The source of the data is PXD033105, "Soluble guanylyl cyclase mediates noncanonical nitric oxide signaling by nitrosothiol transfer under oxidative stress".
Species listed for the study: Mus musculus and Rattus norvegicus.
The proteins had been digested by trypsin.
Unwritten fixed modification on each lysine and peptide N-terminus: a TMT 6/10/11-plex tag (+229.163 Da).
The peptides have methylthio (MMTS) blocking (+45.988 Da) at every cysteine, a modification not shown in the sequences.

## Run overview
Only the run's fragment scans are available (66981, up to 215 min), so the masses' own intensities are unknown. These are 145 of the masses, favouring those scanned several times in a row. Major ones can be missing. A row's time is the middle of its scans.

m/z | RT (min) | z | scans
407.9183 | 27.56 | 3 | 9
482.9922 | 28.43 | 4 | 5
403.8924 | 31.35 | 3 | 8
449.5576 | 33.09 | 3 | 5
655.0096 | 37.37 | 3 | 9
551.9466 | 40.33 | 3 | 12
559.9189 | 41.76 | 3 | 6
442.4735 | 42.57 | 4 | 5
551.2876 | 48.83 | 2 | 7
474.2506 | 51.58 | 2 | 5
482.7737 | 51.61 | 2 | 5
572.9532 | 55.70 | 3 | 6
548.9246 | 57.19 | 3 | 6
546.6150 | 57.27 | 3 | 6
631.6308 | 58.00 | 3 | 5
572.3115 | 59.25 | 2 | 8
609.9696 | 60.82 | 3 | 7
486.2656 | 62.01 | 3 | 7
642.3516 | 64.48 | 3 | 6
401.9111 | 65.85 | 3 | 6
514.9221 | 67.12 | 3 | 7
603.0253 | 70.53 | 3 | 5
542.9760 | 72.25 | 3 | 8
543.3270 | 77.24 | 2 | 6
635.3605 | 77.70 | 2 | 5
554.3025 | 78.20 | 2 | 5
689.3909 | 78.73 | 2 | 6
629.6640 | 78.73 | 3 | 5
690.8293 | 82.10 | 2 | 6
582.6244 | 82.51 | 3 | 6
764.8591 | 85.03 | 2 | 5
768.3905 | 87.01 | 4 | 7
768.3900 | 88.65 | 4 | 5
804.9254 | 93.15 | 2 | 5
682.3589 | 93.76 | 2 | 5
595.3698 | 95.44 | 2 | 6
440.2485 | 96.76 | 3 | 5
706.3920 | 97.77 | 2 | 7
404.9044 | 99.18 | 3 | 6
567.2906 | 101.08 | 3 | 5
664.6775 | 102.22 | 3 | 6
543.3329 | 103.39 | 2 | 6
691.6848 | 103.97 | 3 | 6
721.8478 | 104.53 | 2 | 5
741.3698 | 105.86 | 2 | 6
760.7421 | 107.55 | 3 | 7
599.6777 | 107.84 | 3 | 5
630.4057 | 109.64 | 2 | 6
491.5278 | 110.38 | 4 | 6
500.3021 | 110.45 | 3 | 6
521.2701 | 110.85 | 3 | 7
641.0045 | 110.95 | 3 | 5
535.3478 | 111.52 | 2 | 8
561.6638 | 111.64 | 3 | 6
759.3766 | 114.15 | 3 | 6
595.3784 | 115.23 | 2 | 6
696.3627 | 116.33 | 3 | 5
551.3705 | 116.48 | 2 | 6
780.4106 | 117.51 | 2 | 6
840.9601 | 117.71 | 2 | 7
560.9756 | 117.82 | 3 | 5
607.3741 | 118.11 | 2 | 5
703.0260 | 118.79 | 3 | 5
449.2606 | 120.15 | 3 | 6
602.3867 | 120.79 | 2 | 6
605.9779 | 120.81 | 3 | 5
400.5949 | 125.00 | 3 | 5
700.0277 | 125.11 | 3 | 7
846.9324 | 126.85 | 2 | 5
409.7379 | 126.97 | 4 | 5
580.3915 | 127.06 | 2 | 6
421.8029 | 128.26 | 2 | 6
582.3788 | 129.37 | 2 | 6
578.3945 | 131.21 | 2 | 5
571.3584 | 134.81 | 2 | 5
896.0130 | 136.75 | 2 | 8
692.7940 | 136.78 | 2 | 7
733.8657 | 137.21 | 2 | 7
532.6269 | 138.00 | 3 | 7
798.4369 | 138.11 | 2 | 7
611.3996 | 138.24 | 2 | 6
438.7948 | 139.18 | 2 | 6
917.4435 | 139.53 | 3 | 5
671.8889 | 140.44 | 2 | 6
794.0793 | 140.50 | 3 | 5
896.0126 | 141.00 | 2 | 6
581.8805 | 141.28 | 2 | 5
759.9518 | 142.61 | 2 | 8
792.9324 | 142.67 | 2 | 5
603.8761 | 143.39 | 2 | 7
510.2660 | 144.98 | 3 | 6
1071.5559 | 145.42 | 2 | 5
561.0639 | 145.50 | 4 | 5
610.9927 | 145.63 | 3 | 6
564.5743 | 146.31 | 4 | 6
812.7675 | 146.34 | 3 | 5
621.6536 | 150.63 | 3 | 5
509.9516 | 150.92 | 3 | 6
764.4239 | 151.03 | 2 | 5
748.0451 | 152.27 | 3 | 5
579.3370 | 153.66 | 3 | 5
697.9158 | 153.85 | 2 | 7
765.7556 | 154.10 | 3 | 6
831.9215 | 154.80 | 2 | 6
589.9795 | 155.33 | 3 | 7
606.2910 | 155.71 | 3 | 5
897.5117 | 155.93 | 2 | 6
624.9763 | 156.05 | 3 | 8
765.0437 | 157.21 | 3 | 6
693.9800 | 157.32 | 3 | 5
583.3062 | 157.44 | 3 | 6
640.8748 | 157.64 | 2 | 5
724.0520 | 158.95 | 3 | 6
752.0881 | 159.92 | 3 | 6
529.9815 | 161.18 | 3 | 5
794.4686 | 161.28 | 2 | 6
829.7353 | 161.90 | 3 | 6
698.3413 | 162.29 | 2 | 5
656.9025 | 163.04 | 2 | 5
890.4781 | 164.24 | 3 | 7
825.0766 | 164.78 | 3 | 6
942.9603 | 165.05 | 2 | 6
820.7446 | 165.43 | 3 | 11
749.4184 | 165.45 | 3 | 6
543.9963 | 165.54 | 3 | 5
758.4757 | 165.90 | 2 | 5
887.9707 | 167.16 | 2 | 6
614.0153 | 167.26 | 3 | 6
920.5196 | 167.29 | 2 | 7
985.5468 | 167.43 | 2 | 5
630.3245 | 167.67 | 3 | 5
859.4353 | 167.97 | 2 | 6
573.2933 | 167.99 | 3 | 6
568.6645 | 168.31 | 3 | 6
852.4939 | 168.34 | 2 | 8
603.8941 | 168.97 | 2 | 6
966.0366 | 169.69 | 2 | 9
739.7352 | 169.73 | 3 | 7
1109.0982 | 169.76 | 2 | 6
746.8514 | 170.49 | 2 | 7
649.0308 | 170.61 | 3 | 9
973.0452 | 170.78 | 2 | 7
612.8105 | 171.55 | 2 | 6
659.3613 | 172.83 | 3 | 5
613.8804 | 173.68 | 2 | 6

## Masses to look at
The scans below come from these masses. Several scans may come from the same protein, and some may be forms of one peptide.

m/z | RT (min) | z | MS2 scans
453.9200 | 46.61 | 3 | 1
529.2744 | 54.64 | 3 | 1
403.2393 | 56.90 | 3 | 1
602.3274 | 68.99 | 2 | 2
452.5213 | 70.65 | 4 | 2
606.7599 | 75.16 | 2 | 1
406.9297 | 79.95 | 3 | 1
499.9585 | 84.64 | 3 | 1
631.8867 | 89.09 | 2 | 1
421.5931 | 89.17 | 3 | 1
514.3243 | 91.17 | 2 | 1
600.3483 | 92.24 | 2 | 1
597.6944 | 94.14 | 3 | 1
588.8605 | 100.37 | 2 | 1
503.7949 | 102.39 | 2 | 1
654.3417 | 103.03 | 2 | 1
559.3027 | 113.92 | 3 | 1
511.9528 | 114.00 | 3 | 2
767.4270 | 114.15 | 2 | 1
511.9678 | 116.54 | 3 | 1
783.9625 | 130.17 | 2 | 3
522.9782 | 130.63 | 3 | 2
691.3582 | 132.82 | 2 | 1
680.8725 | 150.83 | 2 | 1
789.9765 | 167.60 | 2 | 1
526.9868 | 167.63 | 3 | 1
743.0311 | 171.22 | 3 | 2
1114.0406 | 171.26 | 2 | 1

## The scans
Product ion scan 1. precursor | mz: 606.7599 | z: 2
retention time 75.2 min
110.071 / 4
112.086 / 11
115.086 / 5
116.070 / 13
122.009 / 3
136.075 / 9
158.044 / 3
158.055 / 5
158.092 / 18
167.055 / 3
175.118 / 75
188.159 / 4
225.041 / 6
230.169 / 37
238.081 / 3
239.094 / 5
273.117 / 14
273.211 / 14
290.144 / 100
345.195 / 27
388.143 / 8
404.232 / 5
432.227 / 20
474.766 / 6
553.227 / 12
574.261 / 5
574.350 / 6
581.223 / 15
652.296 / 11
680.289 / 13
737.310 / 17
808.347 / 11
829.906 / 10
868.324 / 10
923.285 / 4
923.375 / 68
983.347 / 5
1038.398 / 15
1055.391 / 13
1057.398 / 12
What each peak is: 175.118 y1 +R | 290.144 y2 +D | 868.324 y8 | 345.195 b1 +D | 432.227 b2 +S | 581.223 b3 +C | 680.289 b4 +V | 737.310 b5 +G | 808.347 b6 +A | 923.375 b7 +D | 1038.398 b8 +D | 158.092 y1-NH3 | 273.117 y2-NH3 | 388.143 y3-NH3 | 404.232 a2 | 553.227 a3 | 652.296 a4 | 112.086 immonium R-NH3 | 230.169 intact tag
Assignment: DSCVGADDR
Estimated probability: 0.99
From: SPRY domain-containing protein 4 (Spryd4, Q4FZT8, Rattus norvegicus)

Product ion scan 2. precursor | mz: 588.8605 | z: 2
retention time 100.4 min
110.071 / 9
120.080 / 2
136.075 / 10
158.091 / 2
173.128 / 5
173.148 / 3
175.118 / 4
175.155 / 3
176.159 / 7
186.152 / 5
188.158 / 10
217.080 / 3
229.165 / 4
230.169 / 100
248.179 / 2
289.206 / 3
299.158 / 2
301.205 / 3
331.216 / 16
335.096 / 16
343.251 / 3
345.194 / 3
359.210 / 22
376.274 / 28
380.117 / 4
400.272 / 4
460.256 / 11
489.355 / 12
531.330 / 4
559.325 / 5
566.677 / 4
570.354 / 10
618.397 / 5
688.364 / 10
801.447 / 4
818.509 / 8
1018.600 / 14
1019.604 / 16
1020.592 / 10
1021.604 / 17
What each peak is: no ion series assigned
Assignment: not identified

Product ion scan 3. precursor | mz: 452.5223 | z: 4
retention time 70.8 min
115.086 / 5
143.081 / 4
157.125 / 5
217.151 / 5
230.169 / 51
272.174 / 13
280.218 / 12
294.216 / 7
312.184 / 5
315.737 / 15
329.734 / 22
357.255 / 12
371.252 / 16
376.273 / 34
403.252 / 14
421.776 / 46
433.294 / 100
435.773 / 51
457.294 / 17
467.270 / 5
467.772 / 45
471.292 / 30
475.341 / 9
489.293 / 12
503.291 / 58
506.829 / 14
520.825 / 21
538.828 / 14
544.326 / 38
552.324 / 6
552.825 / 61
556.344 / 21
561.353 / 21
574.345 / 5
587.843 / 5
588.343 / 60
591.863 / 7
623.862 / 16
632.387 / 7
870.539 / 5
What each peak is: 376.273 y1 +K | 433.294 y2 +G | 217.151 y2 2+ | 561.353 y3 +Q | 632.387 y4 +A | 294.216 b1 2+ +K | 329.734 b2 2+ +A | 403.252 b3 2+ +M[Oxidation] | 467.772 b4 2+ +E | 503.291 b5 2+ +A | 552.825 b6 2+ +V | 588.343 b7 2+ +A | 623.862 b8 2+ +A | 544.326 y3-NH3 | 870.539 b4-CH4SO | 115.086 AA-CO internal | 143.081 AA internal | 230.169 intact tag
Assignment: KAM[Oxidation]EAVAAQGK
Estimated probability: 0.99
From: Phosphoglycerate mutase 1 (Pgam1, P25113, Rattus norvegicus) (or a close relative)

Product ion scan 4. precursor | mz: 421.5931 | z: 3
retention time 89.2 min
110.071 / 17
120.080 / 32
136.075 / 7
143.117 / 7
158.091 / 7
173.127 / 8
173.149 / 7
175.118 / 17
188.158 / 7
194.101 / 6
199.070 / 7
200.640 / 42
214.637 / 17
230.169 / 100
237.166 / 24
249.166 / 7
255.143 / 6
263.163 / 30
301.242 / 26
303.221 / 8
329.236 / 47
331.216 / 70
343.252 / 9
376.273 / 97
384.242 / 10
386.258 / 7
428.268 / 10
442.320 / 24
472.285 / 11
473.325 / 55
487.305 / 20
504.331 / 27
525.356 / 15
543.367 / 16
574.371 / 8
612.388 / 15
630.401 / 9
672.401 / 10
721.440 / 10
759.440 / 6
What each peak is: 376.273 y1 +K | 504.331 y2 +Q | 329.236 b1 +V | 442.320 b2 +L | 543.367 b3 +T | 630.401 b4 +S | 759.440 b5 +E | 487.305 y2-NH3 | 525.356 b3-H2O | 612.388 b4-H2O | 301.242 a1 | 230.169 intact tag
Assignment: VLTSEQK
Estimated probability: 0.99
From: Uridine-cytidine kinase 2 (Uck2, Q9QYG8, Rattus norvegicus)

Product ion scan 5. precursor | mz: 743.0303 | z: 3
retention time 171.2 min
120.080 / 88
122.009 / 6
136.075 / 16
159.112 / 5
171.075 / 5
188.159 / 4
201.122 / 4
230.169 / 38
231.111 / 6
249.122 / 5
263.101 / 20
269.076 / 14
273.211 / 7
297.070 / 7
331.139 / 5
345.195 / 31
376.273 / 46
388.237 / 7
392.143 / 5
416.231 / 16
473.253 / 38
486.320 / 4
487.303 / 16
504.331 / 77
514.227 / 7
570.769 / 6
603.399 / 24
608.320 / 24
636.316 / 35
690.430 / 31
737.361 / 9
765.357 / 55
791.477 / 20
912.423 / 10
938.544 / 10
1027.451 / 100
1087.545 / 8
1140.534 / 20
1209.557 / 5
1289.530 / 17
What each peak is: 376.273 y1 +K | 504.331 y2 +Q | 603.399 y3 +V | 690.430 y4 +S | 791.477 y5 +T | 938.544 y6 +F | 1087.545 y7 +C | 345.195 b1 +D | 416.231 b2 +A | 473.253 b3 +G | 636.316 b4 +Y | 765.357 b5 +E | 912.423 b6 +F | 1027.451 b7 +D | 1140.534 b8 +I | 1289.530 b9 +C | 486.320 y2-H2O | 487.303 y2-NH3 | 388.237 a2 | 608.320 a4 | 737.361 a5 | 231.111 FT-H2O internal | 249.122 FT internal | 263.101 FD internal | 269.076 CF-CO internal | 297.070 CF internal | 392.143 EFD internal | 120.080 immonium F | 136.075 immonium Y | 230.169 intact tag
Assignment: DAGYEFDICFTSVQK
Estimated probability: 0.99
From: Phosphoglycerate mutase 1 (Pgam1, P25113, Rattus norvegicus)

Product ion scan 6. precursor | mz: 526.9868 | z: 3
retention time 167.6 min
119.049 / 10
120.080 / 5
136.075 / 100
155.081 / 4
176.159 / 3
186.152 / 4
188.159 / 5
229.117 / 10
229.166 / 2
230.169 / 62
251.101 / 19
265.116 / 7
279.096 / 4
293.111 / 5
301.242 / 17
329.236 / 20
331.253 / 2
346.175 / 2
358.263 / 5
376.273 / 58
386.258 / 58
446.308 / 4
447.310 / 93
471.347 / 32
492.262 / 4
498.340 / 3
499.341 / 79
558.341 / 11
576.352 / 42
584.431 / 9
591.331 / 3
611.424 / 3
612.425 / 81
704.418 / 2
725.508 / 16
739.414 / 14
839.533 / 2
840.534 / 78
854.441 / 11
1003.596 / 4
What each peak is: 376.273 y1 +K | 447.310 y2 +A | 576.352 y3 +E | 739.414 y4 +Y | 854.441 y5 +D | 329.236 b1 +V | 386.258 b2 +G | 499.341 b3 +L | 612.425 b4 +L | 725.508 b5 +L | 840.534 b6 +D | 1003.596 b7 +Y | 558.341 y3-H2O | 301.242 a1 | 358.263 a2 | 471.347 a3 | 584.431 a4 | 229.117 LD internal | 251.101 DY-CO internal | 265.116 YE-CO internal | 279.096 DY internal | 293.111 YE internal | 136.075 immonium Y | 230.169 intact tag
Assignment: VGLLLDYEAK
Estimated probability: 0.99
From: SPRY domain-containing protein 4 (Spryd4, Q4FZT8, Rattus norvegicus)

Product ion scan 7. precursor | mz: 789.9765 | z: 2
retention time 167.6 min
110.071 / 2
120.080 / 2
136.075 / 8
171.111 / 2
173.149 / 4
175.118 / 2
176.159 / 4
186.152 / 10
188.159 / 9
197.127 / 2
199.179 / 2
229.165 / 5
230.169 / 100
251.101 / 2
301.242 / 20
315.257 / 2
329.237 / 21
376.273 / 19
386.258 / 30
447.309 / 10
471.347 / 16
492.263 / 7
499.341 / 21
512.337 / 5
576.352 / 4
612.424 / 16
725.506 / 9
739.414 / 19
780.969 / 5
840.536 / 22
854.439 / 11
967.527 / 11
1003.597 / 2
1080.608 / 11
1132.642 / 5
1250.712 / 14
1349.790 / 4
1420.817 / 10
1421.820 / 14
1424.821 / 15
Same neutral mass as scan 6, at another charge and at about the same time. The peaks in common include that scan's b5, b6, b7, y1, y2, y3, y4 and y5.
What each peak is: 376.273 y1 +K | 447.309 y2 +A | 576.352 y3 +E | 739.414 y4 +Y | 854.439 y5 +D | 967.527 y6 +L | 1080.608 y7 +L | 1250.712 y9 +GL | 329.237 b1 +V | 386.258 b2 +G | 499.341 b3 +L | 612.424 b4 +L | 725.506 b5 +L | 840.536 b6 +D | 1003.597 b7 +Y | 1132.642 b8 +E | 301.242 a1 | 471.347 a3 | 780.969 prec-H2O 2+ | 171.111 GL internal | 136.075 immonium Y | 230.169 intact tag
Assignment: VGLLLDYEAK
Estimated probability: 0.99
From: SPRY domain-containing protein 4 (Spryd4, Q4FZT8, Rattus norvegicus)

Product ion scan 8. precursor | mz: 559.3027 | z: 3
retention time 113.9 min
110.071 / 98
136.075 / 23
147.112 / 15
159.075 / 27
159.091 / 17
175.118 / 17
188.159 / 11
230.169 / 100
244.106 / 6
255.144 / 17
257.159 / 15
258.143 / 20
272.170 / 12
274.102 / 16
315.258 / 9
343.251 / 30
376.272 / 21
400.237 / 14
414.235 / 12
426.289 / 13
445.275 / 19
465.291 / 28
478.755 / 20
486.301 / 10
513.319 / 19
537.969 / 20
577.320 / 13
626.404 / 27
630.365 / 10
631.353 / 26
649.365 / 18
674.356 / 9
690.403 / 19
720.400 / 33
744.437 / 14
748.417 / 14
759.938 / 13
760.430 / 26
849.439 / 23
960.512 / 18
What each peak is: 175.118 y1 +R | 272.170 y2 +P | 486.301 y4 +IT | 649.365 y5 +Y | 720.400 y6 +A | 849.439 y7 +E | 343.251 b1 +L | 577.320 b3 +M[Oxidation]S | 690.403 b4 +L | 414.235 b5 2+ +H | 478.755 b6 2+ +E | 255.144 y2-NH3 | 631.353 y5-H2O | 426.289 b2-CH4SO | 513.319 b3-CH4SO | 626.404 b4-CH4SO | 315.258 a1 | 537.969 prec-CH4SO 3+ | 110.071 immonium H | 136.075 immonium Y | 230.169 intact tag
Assignment: LM[Oxidation]SLHEAYITPR
Estimated probability: 0.99
From: Striated muscle-specific serine/threonine-protein kinase (Speg, Q63638, Rattus norvegicus)

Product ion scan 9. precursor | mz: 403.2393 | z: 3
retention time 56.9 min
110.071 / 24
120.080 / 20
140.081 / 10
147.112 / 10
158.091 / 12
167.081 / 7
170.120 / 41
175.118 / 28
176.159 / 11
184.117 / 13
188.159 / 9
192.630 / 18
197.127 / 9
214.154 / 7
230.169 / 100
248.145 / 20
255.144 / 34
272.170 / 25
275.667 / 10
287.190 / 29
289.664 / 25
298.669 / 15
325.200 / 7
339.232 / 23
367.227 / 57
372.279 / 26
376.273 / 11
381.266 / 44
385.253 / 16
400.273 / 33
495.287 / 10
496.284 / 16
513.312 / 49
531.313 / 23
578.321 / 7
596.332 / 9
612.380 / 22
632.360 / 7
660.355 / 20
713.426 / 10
What each peak is: 175.118 y1 +R | 272.170 y2 +P | 385.253 y3 +L | 513.312 y4 +Q | 612.380 y5 +V | 713.426 y6 +T | 367.227 b1 +H | 184.117 b1 2+ | 495.287 b2 +Q | 248.145 b2 2+ | 596.332 b3 +T | 298.669 b3 2+ | 158.091 y1-NH3 | 255.144 y2-NH3 | 496.284 y4-NH3 | 578.321 b3-H2O | 289.664 b3-H2O 2+ | 339.232 a1 | 110.071 immonium H | 230.169 intact tag
Assignment: HQTVQLPR
Estimated probability: 0.99
From: Polypyrimidine tract-binding protein 2 (Ptbp2, Q66H20, Rattus norvegicus)

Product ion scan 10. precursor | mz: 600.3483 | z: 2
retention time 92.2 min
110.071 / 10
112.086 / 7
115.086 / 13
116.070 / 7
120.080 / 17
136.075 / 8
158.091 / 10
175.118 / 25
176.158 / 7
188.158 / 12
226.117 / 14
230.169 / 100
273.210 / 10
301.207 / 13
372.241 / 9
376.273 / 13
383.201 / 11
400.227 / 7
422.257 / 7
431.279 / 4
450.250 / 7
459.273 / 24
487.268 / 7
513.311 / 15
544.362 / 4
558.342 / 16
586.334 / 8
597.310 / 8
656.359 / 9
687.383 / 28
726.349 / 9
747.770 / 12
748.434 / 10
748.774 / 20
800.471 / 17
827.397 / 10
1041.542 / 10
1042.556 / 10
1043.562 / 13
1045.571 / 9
What each peak is: 175.118 y1 +R | 400.227 y3 +PQ | 513.311 y4 +L | 450.250 y8 2+ | 301.207 b1 +A | 372.241 b2 +A | 459.273 b3 +S | 558.342 b4 +V | 687.383 b5 +E | 800.471 b6 +L | 158.091 y1-NH3 | 383.201 y3-NH3 | 273.210 a1 | 431.279 a3 | 112.086 immonium R-NH3 | 230.169 intact tag
Assignment: AASVELPQR
Estimated probability: 0.99
From: Striated muscle-specific serine/threonine-protein kinase (Speg, Q63638, Rattus norvegicus)

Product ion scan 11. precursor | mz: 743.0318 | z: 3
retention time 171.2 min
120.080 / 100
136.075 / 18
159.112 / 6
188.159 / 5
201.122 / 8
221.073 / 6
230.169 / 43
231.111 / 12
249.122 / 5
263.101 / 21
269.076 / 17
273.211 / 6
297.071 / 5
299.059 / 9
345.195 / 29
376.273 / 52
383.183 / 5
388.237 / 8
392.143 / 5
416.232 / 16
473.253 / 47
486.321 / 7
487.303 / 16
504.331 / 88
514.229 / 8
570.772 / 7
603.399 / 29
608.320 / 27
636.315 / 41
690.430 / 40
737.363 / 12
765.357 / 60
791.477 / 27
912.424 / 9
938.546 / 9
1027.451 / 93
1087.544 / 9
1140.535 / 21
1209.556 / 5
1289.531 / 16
Same precursor as scan 5 and at about the same time. Shared peaks include that scan's b9, y1, y2, y3, y4, y5, y6 and y7.
What each peak is: 376.273 y1 +K | 504.331 y2 +Q | 603.399 y3 +V | 690.430 y4 +S | 791.477 y5 +T | 938.546 y6 +F | 1087.544 y7 +C | 345.195 b1 +D | 416.232 b2 +A | 473.253 b3 +G | 636.315 b4 +Y | 765.357 b5 +E | 912.424 b6 +F | 1027.451 b7 +D | 1140.535 b8 +I | 1289.531 b9 +C | 486.321 y2-H2O | 487.303 y2-NH3 | 388.237 a2 | 608.320 a4 | 737.363 a5 | 231.111 FT-H2O internal | 249.122 FT internal | 263.101 FD internal | 269.076 CF-CO internal | 297.071 CF internal | 392.143 EFD internal | 120.080 immonium F | 136.075 immonium Y | 230.169 intact tag
Assignment: DAGYEFDICFTSVQK
Estimated probability: 0.99
From: Phosphoglycerate mutase 1 (Pgam1, P25113, Rattus norvegicus)

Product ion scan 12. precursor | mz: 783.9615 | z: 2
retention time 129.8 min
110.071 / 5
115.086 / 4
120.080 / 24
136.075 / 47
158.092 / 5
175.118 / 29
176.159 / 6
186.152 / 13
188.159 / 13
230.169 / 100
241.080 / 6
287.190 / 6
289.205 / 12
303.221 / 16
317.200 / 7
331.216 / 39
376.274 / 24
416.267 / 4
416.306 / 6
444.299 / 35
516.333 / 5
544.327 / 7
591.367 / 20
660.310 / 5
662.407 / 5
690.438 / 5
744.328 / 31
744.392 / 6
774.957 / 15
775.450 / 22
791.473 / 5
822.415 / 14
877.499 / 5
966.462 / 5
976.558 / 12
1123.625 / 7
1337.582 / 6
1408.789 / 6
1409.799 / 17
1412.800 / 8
What each peak is: 376.274 y1 +K | 690.438 y5 | 791.473 y6 +T | 976.558 y8 +AN | 1123.625 y9 +F | 331.216 b1 +T | 444.299 b2 +L | 591.367 b3 +F | 662.407 b4 +A | 877.499 b6 +NT | 303.221 a1 | 416.306 a2 | 774.957 prec-H2O 2+ | 775.450 prec-NH3 2+ | 120.080 immonium F | 230.169 intact tag
Assignment: TLFANTGGTVK
Estimated probability: 0.99
From: Polypyrimidine tract-binding protein 2 (Ptbp2, Q66H20, Rattus norvegicus)

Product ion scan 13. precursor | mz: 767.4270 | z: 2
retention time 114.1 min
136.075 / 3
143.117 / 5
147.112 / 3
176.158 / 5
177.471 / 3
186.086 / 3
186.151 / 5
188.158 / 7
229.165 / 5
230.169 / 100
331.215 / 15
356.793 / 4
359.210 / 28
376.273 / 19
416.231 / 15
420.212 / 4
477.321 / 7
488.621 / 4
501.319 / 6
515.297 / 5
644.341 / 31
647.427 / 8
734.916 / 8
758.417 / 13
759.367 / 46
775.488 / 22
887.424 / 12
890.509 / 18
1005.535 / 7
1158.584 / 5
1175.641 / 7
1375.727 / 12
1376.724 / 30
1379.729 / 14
What each peak is: 376.273 y1 +K | 477.321 y2 +T | 647.427 y4 +GL | 775.488 y5 +Q | 890.509 y6 +D | 1005.535 y7 +D | 1175.641 y9 +GL | 359.210 b1 +E | 416.231 b2 +G | 644.341 b4 +LD | 759.367 b5 +D | 887.424 b6 +Q | 1158.584 b9 +GLT | 331.215 a1 | 501.319 a3 | 758.417 prec-H2O 2+ | 186.086 QG internal | 230.169 intact tag
Assignment: EGLDDQGLTK
Estimated probability: 0.99
From: Polypyrimidine tract-binding protein 2 (Ptbp2, Q66H20, Rattus norvegicus)

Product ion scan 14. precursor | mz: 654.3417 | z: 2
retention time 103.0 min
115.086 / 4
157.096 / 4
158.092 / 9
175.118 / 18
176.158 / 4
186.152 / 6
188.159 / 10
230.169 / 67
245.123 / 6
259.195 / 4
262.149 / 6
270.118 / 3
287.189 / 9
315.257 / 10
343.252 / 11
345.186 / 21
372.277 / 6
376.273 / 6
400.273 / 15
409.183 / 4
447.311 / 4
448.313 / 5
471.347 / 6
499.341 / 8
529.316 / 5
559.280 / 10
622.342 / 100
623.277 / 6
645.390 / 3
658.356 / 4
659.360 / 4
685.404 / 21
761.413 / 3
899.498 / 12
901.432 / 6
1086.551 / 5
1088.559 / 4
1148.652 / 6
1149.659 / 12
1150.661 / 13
What each peak is: 175.118 y1 +R | 262.149 y2 +S | 409.183 y3 +M[Oxidation] | 623.277 y5 +VD | 343.252 b1 +I | 400.273 b2 +G | 499.341 b3 +V | 685.404 b5 +AD | 899.498 b7 +VD | 158.092 y1-NH3 | 245.123 y2-NH3 | 345.186 y3-CH4SO | 559.280 y5-CH4SO | 901.432 y9-CH4SO | 315.257 a1 | 372.277 a2 | 471.347 a3 | 622.342 prec-CH4SO 2+ | 230.169 intact tag
Assignment: IGVADVDM[Oxidation]SR
Estimated probability: 0.99
From: SPRY domain-containing protein 4 (Spryd4, Q4FZT8, Rattus norvegicus)

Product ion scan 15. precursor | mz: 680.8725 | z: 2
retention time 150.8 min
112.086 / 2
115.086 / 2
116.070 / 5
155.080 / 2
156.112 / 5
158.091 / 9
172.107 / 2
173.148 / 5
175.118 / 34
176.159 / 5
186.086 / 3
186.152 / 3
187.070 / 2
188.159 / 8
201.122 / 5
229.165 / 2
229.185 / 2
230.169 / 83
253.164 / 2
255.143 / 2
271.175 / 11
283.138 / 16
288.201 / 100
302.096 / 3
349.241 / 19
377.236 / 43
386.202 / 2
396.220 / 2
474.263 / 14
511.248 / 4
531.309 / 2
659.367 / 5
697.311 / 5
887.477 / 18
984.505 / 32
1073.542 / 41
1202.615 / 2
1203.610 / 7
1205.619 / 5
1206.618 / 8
What each peak is: no ion series assigned
Assignment: no peptide assigned

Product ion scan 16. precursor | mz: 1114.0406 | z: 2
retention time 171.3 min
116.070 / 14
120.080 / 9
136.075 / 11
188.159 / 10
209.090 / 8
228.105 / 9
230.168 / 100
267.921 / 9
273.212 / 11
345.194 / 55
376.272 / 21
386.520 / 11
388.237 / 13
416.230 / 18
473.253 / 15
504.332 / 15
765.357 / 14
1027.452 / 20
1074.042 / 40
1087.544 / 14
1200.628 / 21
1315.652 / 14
Same neutral mass as scan 5, at another charge and at about the same time. The peaks in common include that scan's b1, b2, b3, b5, b7, y1, y2 and y7.
What each peak is: 376.272 y1 +K | 504.332 y2 +Q | 1087.544 y7 | 1200.628 y8 +I | 1315.652 y9 +D | 345.194 b1 +D | 416.230 b2 +A | 473.253 b3 +G | 765.357 b5 +YE | 1027.452 b7 +FD | 388.237 a2 | 120.080 immonium F | 136.075 immonium Y | 230.168 intact tag
Assignment: DAGYEFDICFTSVQK
Estimated probability: 0.99
From: Phosphoglycerate mutase 1 (Pgam1, P25113, Rattus norvegicus)

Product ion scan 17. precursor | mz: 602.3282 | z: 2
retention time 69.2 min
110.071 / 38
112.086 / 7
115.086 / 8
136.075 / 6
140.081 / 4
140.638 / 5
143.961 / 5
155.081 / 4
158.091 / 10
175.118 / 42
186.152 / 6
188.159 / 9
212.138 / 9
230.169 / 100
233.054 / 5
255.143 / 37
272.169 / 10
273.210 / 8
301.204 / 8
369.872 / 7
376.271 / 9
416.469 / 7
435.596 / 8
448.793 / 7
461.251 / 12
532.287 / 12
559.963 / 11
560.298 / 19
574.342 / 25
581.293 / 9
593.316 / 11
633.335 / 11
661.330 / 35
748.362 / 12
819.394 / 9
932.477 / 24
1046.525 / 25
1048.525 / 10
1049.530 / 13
What each peak is: 175.118 y1 +R | 272.169 y2 +P | 461.251 b3 +GSS | 532.287 b4 +A | 661.330 b5 +E | 748.362 b6 +S | 819.394 b7 +A | 932.477 b8 +L | 158.091 y1-NH3 | 255.143 y2-NH3 | 633.335 a5 | 593.316 prec-H2O 2+ | 112.086 immonium R-NH3 | 230.169 intact tag
Assignment: GSSAESALPR
Estimated probability: 0.99
From: Striated muscle-specific serine/threonine-protein kinase (Speg, Q63638, Rattus norvegicus)

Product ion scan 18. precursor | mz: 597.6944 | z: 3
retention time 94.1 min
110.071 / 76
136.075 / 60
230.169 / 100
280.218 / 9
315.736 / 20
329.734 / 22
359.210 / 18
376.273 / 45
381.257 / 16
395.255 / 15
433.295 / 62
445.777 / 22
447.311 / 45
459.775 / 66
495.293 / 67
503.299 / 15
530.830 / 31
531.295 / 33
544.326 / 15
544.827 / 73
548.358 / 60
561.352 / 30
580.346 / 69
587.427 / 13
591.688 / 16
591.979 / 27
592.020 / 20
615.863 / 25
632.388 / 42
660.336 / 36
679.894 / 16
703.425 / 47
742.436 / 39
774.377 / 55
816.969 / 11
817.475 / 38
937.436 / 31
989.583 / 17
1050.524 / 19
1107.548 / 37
Compared with scan 3, this peptide measures about 16.00 Da lighter. Recurring here: that scan's b2 2+, y1, y2, y3 and y4. Moved by the same mass, divided by the ion's charge: that scan's b3 2+ to 395.255, b4 2+ to 459.775, b5 2+ to 495.293, b6 2+ to 544.827, b7 2+ to 580.346.
What each peak is: 376.273 y1 +K | 433.295 y2 +G | 561.352 y3 +Q | 632.388 y4 +A | 703.425 y5 +A | 587.427 b1 +K | 329.734 b2 2+ +A | 395.255 b3 2+ +M | 459.775 b4 2+ +E | 989.583 b5 +A | 495.293 b5 2+ | 544.827 b6 2+ +V | 580.346 b7 2+ +A | 615.863 b8 2+ +A | 679.894 b9 2+ +Q | 544.326 y3-NH3 | 591.688 prec-H2O 3+ | 592.020 prec-NH3 3+ | 230.169 intact tag
Assignment: KAMEAVAAQGK
Estimated probability: 0.99
From: Phosphoglycerate mutase 1 (Pgam1, P25113, Rattus norvegicus) (or a close relative)
Probably mixed in: ETAENYLGHTAK (3+), giving 447.311 y2 | 531.295 b3 | 548.358 y3 | 660.336 b4 | 742.436 y5 | 774.377 b5 | 937.436 b6 | 1050.524 b7 | 1107.548 b8

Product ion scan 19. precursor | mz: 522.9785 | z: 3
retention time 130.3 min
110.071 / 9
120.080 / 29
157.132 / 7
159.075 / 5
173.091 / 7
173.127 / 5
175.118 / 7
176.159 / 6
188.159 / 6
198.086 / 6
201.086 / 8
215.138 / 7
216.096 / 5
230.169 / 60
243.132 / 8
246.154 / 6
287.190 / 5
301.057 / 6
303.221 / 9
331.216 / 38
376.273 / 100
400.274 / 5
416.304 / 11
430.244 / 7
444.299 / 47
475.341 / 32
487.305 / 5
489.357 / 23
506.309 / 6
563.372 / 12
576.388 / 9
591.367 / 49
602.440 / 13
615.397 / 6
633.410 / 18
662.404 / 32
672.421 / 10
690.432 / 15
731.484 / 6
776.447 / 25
The same neutral mass as scan 12, in a different charge state and at about the same time. Shared peaks include that scan's b1, b2, b3, b4, y1 and y5.
What each peak is: 376.273 y1 +K | 475.341 y2 +V | 576.388 y3 +T | 633.410 y4 +G | 690.432 y5 +G | 331.216 b1 +T | 444.299 b2 +L | 591.367 b3 +F | 662.404 b4 +A | 776.447 b5 +N | 615.397 y4-H2O | 672.421 y5-H2O | 303.221 a1 | 416.304 a2 | 563.372 a3 | 159.075 TG internal | 198.086 NT-H2O internal | 216.096 NT internal | 120.080 immonium F | 230.169 intact tag
Assignment: TLFANTGGTVK
Estimated probability: 0.99
From: Polypyrimidine tract-binding protein 2 (Ptbp2, Q66H20, Rattus norvegicus)

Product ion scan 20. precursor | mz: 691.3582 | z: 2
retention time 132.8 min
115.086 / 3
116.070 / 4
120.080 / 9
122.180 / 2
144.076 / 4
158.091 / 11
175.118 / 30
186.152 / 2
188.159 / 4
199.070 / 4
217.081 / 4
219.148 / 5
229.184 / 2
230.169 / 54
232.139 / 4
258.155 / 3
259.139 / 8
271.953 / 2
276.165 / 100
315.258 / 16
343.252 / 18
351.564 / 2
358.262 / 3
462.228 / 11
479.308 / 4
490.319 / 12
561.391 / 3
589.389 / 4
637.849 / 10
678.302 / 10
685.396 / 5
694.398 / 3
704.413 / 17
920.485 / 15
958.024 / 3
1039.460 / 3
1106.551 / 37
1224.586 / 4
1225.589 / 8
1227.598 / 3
What each peak is: 175.118 y1 +R | 276.165 y2 +T | 462.228 y4 +AD | 678.302 y6 +TD | 1039.460 y9 +FVD | 343.252 b1 +L | 490.319 b2 +F | 589.389 b3 +V | 704.413 b4 +D | 920.485 b6 +TD | 1106.551 b8 +AD | 158.091 y1-NH3 | 258.155 y2-H2O | 259.139 y2-NH3 | 315.258 a1 | 561.391 a3 | 199.070 DT-H2O internal | 217.081 DT internal | 120.080 immonium F | 230.169 intact tag
Assignment: LFVDTDADTR
Estimated probability: 0.99
From: Uridine-cytidine kinase 2 (Uck2, Q9QYG8, Rattus norvegicus)

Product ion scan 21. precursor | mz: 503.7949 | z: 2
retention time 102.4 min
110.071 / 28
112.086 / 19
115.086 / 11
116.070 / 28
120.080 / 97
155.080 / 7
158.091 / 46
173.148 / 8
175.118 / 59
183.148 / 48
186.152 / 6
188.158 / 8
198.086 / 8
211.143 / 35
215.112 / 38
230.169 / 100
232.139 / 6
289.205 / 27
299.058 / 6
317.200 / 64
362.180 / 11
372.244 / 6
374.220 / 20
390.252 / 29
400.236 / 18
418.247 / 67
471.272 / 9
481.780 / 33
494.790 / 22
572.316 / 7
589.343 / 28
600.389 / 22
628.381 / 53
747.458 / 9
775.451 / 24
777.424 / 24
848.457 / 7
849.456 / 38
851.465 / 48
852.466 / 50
What each peak is: 175.118 y1 +R | 232.139 y2 +G | 589.343 y5 +PLF | 317.200 b1 +S | 418.247 b2 +T | 628.381 b4 +PL | 775.451 b5 +F | 158.091 y1-NH3 | 215.112 y2-NH3 | 362.180 y3-NH3 | 572.316 y5-NH3 | 400.236 b2-H2O | 289.205 a1 | 390.252 a2 | 600.389 a4 | 747.458 a5 | 494.790 prec-H2O 2+ | 183.148 PL-CO internal | 211.143 PL internal | 112.086 immonium R-NH3 | 120.080 immonium F | 230.169 intact tag
Assignment: STPLFGR
Estimated probability: 0.98
From: Striated muscle-specific serine/threonine-protein kinase (Speg, Q63638, Rattus norvegicus)

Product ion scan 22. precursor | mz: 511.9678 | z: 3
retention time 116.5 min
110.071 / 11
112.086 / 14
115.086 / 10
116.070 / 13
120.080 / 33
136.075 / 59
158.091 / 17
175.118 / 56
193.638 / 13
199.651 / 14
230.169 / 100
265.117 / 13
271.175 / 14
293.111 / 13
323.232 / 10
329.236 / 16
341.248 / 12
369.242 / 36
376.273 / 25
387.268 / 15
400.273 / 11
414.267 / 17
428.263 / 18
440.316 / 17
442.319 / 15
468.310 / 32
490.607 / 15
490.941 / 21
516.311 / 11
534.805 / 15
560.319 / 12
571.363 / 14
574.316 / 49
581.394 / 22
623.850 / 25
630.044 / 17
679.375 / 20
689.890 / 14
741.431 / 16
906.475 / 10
What each peak is: 175.118 y1 +R | 387.268 y3 +VL | 516.311 y4 +E | 679.375 y5 +Y | 193.638 b1 2+ +R | 428.263 b5 2+ | 574.316 b7 2+ +YE | 623.850 b8 2+ +V | 158.091 y1-NH3 | 271.175 y2-NH3 | 468.310 b2-NH3 | 581.394 b3-NH3 | 265.117 EY-CO internal | 293.111 EY internal | 112.086 immonium R-NH3 | 136.075 immonium Y | 230.169 intact tag
Assignment: RVLQEYEVLR
Estimated probability: 0.99
From: Striated muscle-specific serine/threonine-protein kinase (Speg, Q63638, Rattus norvegicus)

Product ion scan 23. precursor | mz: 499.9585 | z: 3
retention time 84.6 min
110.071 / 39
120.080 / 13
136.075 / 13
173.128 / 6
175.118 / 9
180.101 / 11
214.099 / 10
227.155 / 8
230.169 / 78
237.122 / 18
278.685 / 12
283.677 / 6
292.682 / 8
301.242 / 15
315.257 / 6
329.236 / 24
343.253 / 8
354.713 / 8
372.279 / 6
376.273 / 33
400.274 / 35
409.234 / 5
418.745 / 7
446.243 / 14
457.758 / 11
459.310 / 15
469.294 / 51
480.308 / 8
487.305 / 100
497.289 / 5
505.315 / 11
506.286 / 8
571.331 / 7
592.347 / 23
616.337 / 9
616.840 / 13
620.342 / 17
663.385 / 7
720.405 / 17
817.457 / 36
What each peak is: 376.273 y1 +K | 505.315 y2 +E | 592.347 y3 +S | 663.385 y4 +A | 720.405 y5 +G | 817.457 y6 +P | 409.234 y6 2+ | 457.758 y7 2+ +P | 506.286 y8 2+ +P | 329.236 b1 +V | 400.274 b2 +A | 487.305 b3 +S | 469.294 b3-H2O | 301.242 a1 | 372.279 a2 | 459.310 a3 | 230.169 intact tag
Assignment: VASPPPGASEK
Estimated probability: 0.99
From: Striated muscle-specific serine/threonine-protein kinase (Speg, Q63638, Rattus norvegicus)

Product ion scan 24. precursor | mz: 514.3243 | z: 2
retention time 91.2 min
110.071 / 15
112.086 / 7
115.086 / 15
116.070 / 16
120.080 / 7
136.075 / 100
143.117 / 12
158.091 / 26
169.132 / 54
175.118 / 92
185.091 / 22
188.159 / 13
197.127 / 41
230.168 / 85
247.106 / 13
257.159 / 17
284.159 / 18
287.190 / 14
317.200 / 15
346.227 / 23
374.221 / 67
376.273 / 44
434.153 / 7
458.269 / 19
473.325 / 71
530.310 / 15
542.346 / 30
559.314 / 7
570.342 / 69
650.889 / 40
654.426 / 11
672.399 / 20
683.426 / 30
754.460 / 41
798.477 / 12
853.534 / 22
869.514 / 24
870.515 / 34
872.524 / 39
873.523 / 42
What each peak is: 175.118 y1 +R | 654.426 y6 | 287.190 b1 +G | 374.221 b2 +S | 570.342 b4 +PV | 683.426 b5 +L | 754.460 b6 +A | 853.534 b7 +V | 158.091 y1-NH3 | 257.159 y2-NH3 | 346.227 a2 | 542.346 a4 | 284.159 SPV internal | 112.086 immonium R-NH3 | 230.168 intact tag
Assignment: GSPVLAVR
Estimated probability: 0.99
From: Striated muscle-specific serine/threonine-protein kinase (Speg, Q63638, Rattus norvegicus)

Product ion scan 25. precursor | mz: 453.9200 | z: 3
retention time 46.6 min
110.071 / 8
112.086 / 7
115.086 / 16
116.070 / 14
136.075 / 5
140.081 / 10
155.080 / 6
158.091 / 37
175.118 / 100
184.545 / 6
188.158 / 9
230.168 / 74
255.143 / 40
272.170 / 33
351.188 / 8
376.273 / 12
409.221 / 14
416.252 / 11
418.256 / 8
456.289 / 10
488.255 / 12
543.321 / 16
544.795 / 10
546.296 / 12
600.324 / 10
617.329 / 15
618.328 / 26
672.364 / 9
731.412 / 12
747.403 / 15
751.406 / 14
What each peak is: 175.118 y1 +R | 272.170 y2 +P | 456.289 y4 +AL | 543.321 y5 +S | 672.364 y6 +E | 409.221 b6 2+ | 488.255 b8 2+ +SA | 544.795 b9 2+ +L | 158.091 y1-NH3 | 255.143 y2-NH3 | 600.324 b4-NH3 | 112.086 immonium R-NH3 | 230.168 intact tag
Assignment: RGSSAESALPR
Estimated probability: 0.99
From: Striated muscle-specific serine/threonine-protein kinase (Speg, Q63638, Rattus norvegicus)

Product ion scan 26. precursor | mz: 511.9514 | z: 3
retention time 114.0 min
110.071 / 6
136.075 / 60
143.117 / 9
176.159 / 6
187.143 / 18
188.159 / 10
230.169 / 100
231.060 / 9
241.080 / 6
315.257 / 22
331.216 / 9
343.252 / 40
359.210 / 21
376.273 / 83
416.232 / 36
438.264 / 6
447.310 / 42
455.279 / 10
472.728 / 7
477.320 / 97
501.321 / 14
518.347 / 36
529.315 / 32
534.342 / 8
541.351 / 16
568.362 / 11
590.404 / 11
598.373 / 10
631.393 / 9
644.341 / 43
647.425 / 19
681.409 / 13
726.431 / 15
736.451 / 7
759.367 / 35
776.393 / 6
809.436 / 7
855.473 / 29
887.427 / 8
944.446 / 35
Same neutral mass as scan 13, in a different charge state and at about the same time. Recurring here: that scan's b1, b2, b4, b5, b6, y1, y2 and y4.
What each peak is: 376.273 y1 +K | 477.320 y2 +T | 590.404 y3 +L | 647.425 y4 +G | 359.210 b1 +E | 416.232 b2 +G | 529.315 b3 +L | 644.341 b4 +D | 759.367 b5 +D | 887.427 b6 +Q | 944.446 b7 +G | 331.216 a1 | 501.321 a3 | 231.060 DD internal | 230.169 intact tag
Assignment: EGLDDQGLTK
Estimated probability: 0.99
From: Polypyrimidine tract-binding protein 2 (Ptbp2, Q66H20, Rattus norvegicus)
Probably mixed in: IPTGQEYAAK (3+), giving 447.310 y2 | 518.347 y3 | 541.351 b3 | 598.373 b4 | 681.409 y4 | 726.431 b5 | 855.473 b6

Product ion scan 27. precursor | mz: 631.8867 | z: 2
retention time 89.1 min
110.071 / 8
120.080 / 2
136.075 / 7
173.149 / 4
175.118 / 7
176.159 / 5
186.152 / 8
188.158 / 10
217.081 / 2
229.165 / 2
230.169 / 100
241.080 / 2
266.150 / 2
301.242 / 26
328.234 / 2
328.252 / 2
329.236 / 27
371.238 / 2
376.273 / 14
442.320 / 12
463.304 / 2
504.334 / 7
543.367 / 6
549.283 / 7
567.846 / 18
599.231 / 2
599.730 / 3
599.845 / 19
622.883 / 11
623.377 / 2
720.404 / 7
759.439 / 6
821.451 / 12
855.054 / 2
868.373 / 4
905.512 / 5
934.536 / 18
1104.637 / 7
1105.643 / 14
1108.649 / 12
Same neutral mass as scan 4, in a different charge state and at about the same time. Shared peaks include that scan's b1, b2, b3, b5, y1 and y2.
What each peak is: 376.273 y1 +K | 504.334 y2 +Q | 720.404 y4 +SE | 821.451 y5 +T | 934.536 y6 +L | 329.236 b1 +V | 442.320 b2 +L | 543.367 b3 +T | 759.439 b5 +SE | 301.242 a1 | 622.883 prec-H2O 2+ | 623.377 prec-NH3 2+ | 230.169 intact tag
Assignment: VLTSEQK
Estimated probability: 0.99
From: Uridine-cytidine kinase 2 (Uck2, Q9QYG8, Rattus norvegicus)

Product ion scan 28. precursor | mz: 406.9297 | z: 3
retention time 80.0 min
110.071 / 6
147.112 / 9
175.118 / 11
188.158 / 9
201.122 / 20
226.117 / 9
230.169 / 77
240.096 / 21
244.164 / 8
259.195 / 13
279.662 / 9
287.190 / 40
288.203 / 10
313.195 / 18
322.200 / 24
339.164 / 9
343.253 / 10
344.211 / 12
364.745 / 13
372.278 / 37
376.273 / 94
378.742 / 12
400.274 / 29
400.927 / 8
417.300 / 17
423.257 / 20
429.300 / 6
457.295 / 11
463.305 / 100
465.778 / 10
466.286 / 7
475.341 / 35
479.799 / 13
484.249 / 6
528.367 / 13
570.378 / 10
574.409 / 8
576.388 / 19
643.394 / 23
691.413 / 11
What each peak is: no ion series assigned
Assignment: no reliable match

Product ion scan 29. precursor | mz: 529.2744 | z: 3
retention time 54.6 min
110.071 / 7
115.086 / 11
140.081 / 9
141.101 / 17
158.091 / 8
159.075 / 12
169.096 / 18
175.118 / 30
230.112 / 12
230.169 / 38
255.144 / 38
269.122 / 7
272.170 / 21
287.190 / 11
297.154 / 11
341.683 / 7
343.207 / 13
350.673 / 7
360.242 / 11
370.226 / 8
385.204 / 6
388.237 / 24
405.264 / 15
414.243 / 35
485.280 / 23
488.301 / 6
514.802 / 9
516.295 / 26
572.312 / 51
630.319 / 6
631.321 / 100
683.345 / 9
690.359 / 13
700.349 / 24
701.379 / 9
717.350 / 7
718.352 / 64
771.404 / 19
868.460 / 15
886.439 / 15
What each peak is: 175.118 y1 +R | 272.170 y2 +P | 343.207 y3 +A | 414.243 y4 +A | 485.280 y5 +A | 572.312 y6 +S | 771.404 y8 +AQ | 868.460 y9 +P | 287.190 b1 +G | 388.237 b2 +T | 516.295 b3 +Q | 631.321 b4 +D | 718.352 b5 +S | 886.439 b7 +PA | 158.091 y1-NH3 | 255.144 y2-NH3 | 683.345 y7-NH3 | 341.683 y7-H2O 2+ | 370.226 b2-H2O | 700.349 b5-H2O | 360.242 a2 | 488.301 a3 | 690.359 a5 | 141.101 PA-CO internal | 159.075 SA internal | 169.096 PA internal | 230.112 TQ internal | 297.154 PAQ internal | 230.169 intact tag
Assignment: GTQDSPAQSAAAPR
Estimated probability: 0.99
From: Striated muscle-specific serine/threonine-protein kinase (Speg, Q63638, Rattus norvegicus)

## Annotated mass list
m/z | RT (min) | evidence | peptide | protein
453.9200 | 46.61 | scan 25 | RGSSAESALPR | Speg
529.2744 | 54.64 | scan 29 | GTQDSPAQSAAAPR | Speg
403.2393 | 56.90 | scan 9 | HQTVQLPR | Ptbp2
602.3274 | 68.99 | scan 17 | GSSAESALPR | Speg
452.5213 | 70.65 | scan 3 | KAM[Oxidation]EAVAAQGK | Pgam1 (or a close relative)
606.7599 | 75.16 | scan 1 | DSCVGADDR | Spryd4
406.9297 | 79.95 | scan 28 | not assigned | -
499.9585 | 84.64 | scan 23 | VASPPPGASEK | Speg
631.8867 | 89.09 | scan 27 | VLTSEQK | Uck2
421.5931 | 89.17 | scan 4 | VLTSEQK | Uck2
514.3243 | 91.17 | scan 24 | GSPVLAVR | Speg
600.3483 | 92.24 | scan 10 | AASVELPQR | Speg
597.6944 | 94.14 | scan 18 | KAMEAVAAQGK | Pgam1 (or a close relative)
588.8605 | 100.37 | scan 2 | not assigned | -
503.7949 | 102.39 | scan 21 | STPLFGR | Speg
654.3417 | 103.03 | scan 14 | IGVADVDM[Oxidation]SR | Spryd4
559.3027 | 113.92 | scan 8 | LM[Oxidation]SLHEAYITPR | Speg
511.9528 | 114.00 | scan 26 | EGLDDQGLTK | Ptbp2
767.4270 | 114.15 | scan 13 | EGLDDQGLTK | Ptbp2
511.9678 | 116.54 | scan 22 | RVLQEYEVLR | Speg
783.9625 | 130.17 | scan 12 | TLFANTGGTVK | Ptbp2
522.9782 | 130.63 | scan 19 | TLFANTGGTVK | Ptbp2
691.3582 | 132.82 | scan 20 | LFVDTDADTR | Uck2
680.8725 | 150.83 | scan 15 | not assigned | -
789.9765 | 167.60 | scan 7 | VGLLLDYEAK | Spryd4
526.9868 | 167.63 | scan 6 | VGLLLDYEAK | Spryd4
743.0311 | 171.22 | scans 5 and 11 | DAGYEFDICFTSVQK | Pgam1
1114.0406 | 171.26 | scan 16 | DAGYEFDICFTSVQK | Pgam1

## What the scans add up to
- Scans 1, 6, 7 and 14: 3 peptides of SPRY domain-containing protein 4 (Spryd4, Q4FZT8, Rattus norvegicus). These scans cover residues 102-120 and 151-160 of its 207 residues.
- Scans 3, 5, 11, 16 and 18: 2 peptides of Phosphoglycerate mutase 1 (Pgam1, P25113, Rattus norvegicus). These scans cover residues 47-61 and 241-251 of its 254 residues. 1 of the peptides could also come from a close relative.
- Scans 4, 20 and 27: 2 peptides of Uridine-cytidine kinase 2 (Uck2, Q9QYG8, Rattus norvegicus). These scans cover residues 67-73 and 153-162 of its 261 residues.
- Scans 8, 10, 17, 21, 22, 23, 24, 25 and 29: 9 peptides of Striated muscle-specific serine/threonine-protein kinase (Speg, Q63638, Rattus norvegicus). These scans cover residues 2017-2027, 2040-2048, 2283-2293, 2447-2454, 2484-2490, 2770-2783, 2998-3007 and 3014-3025 of its 3259 residues.
- Scans 9, 12, 13, 19 and 26: 3 peptides of Polypyrimidine tract-binding protein 2 (Ptbp2, Q66H20, Rattus norvegicus). These scans cover residues 412-429 and 473-483 of its 531 residues.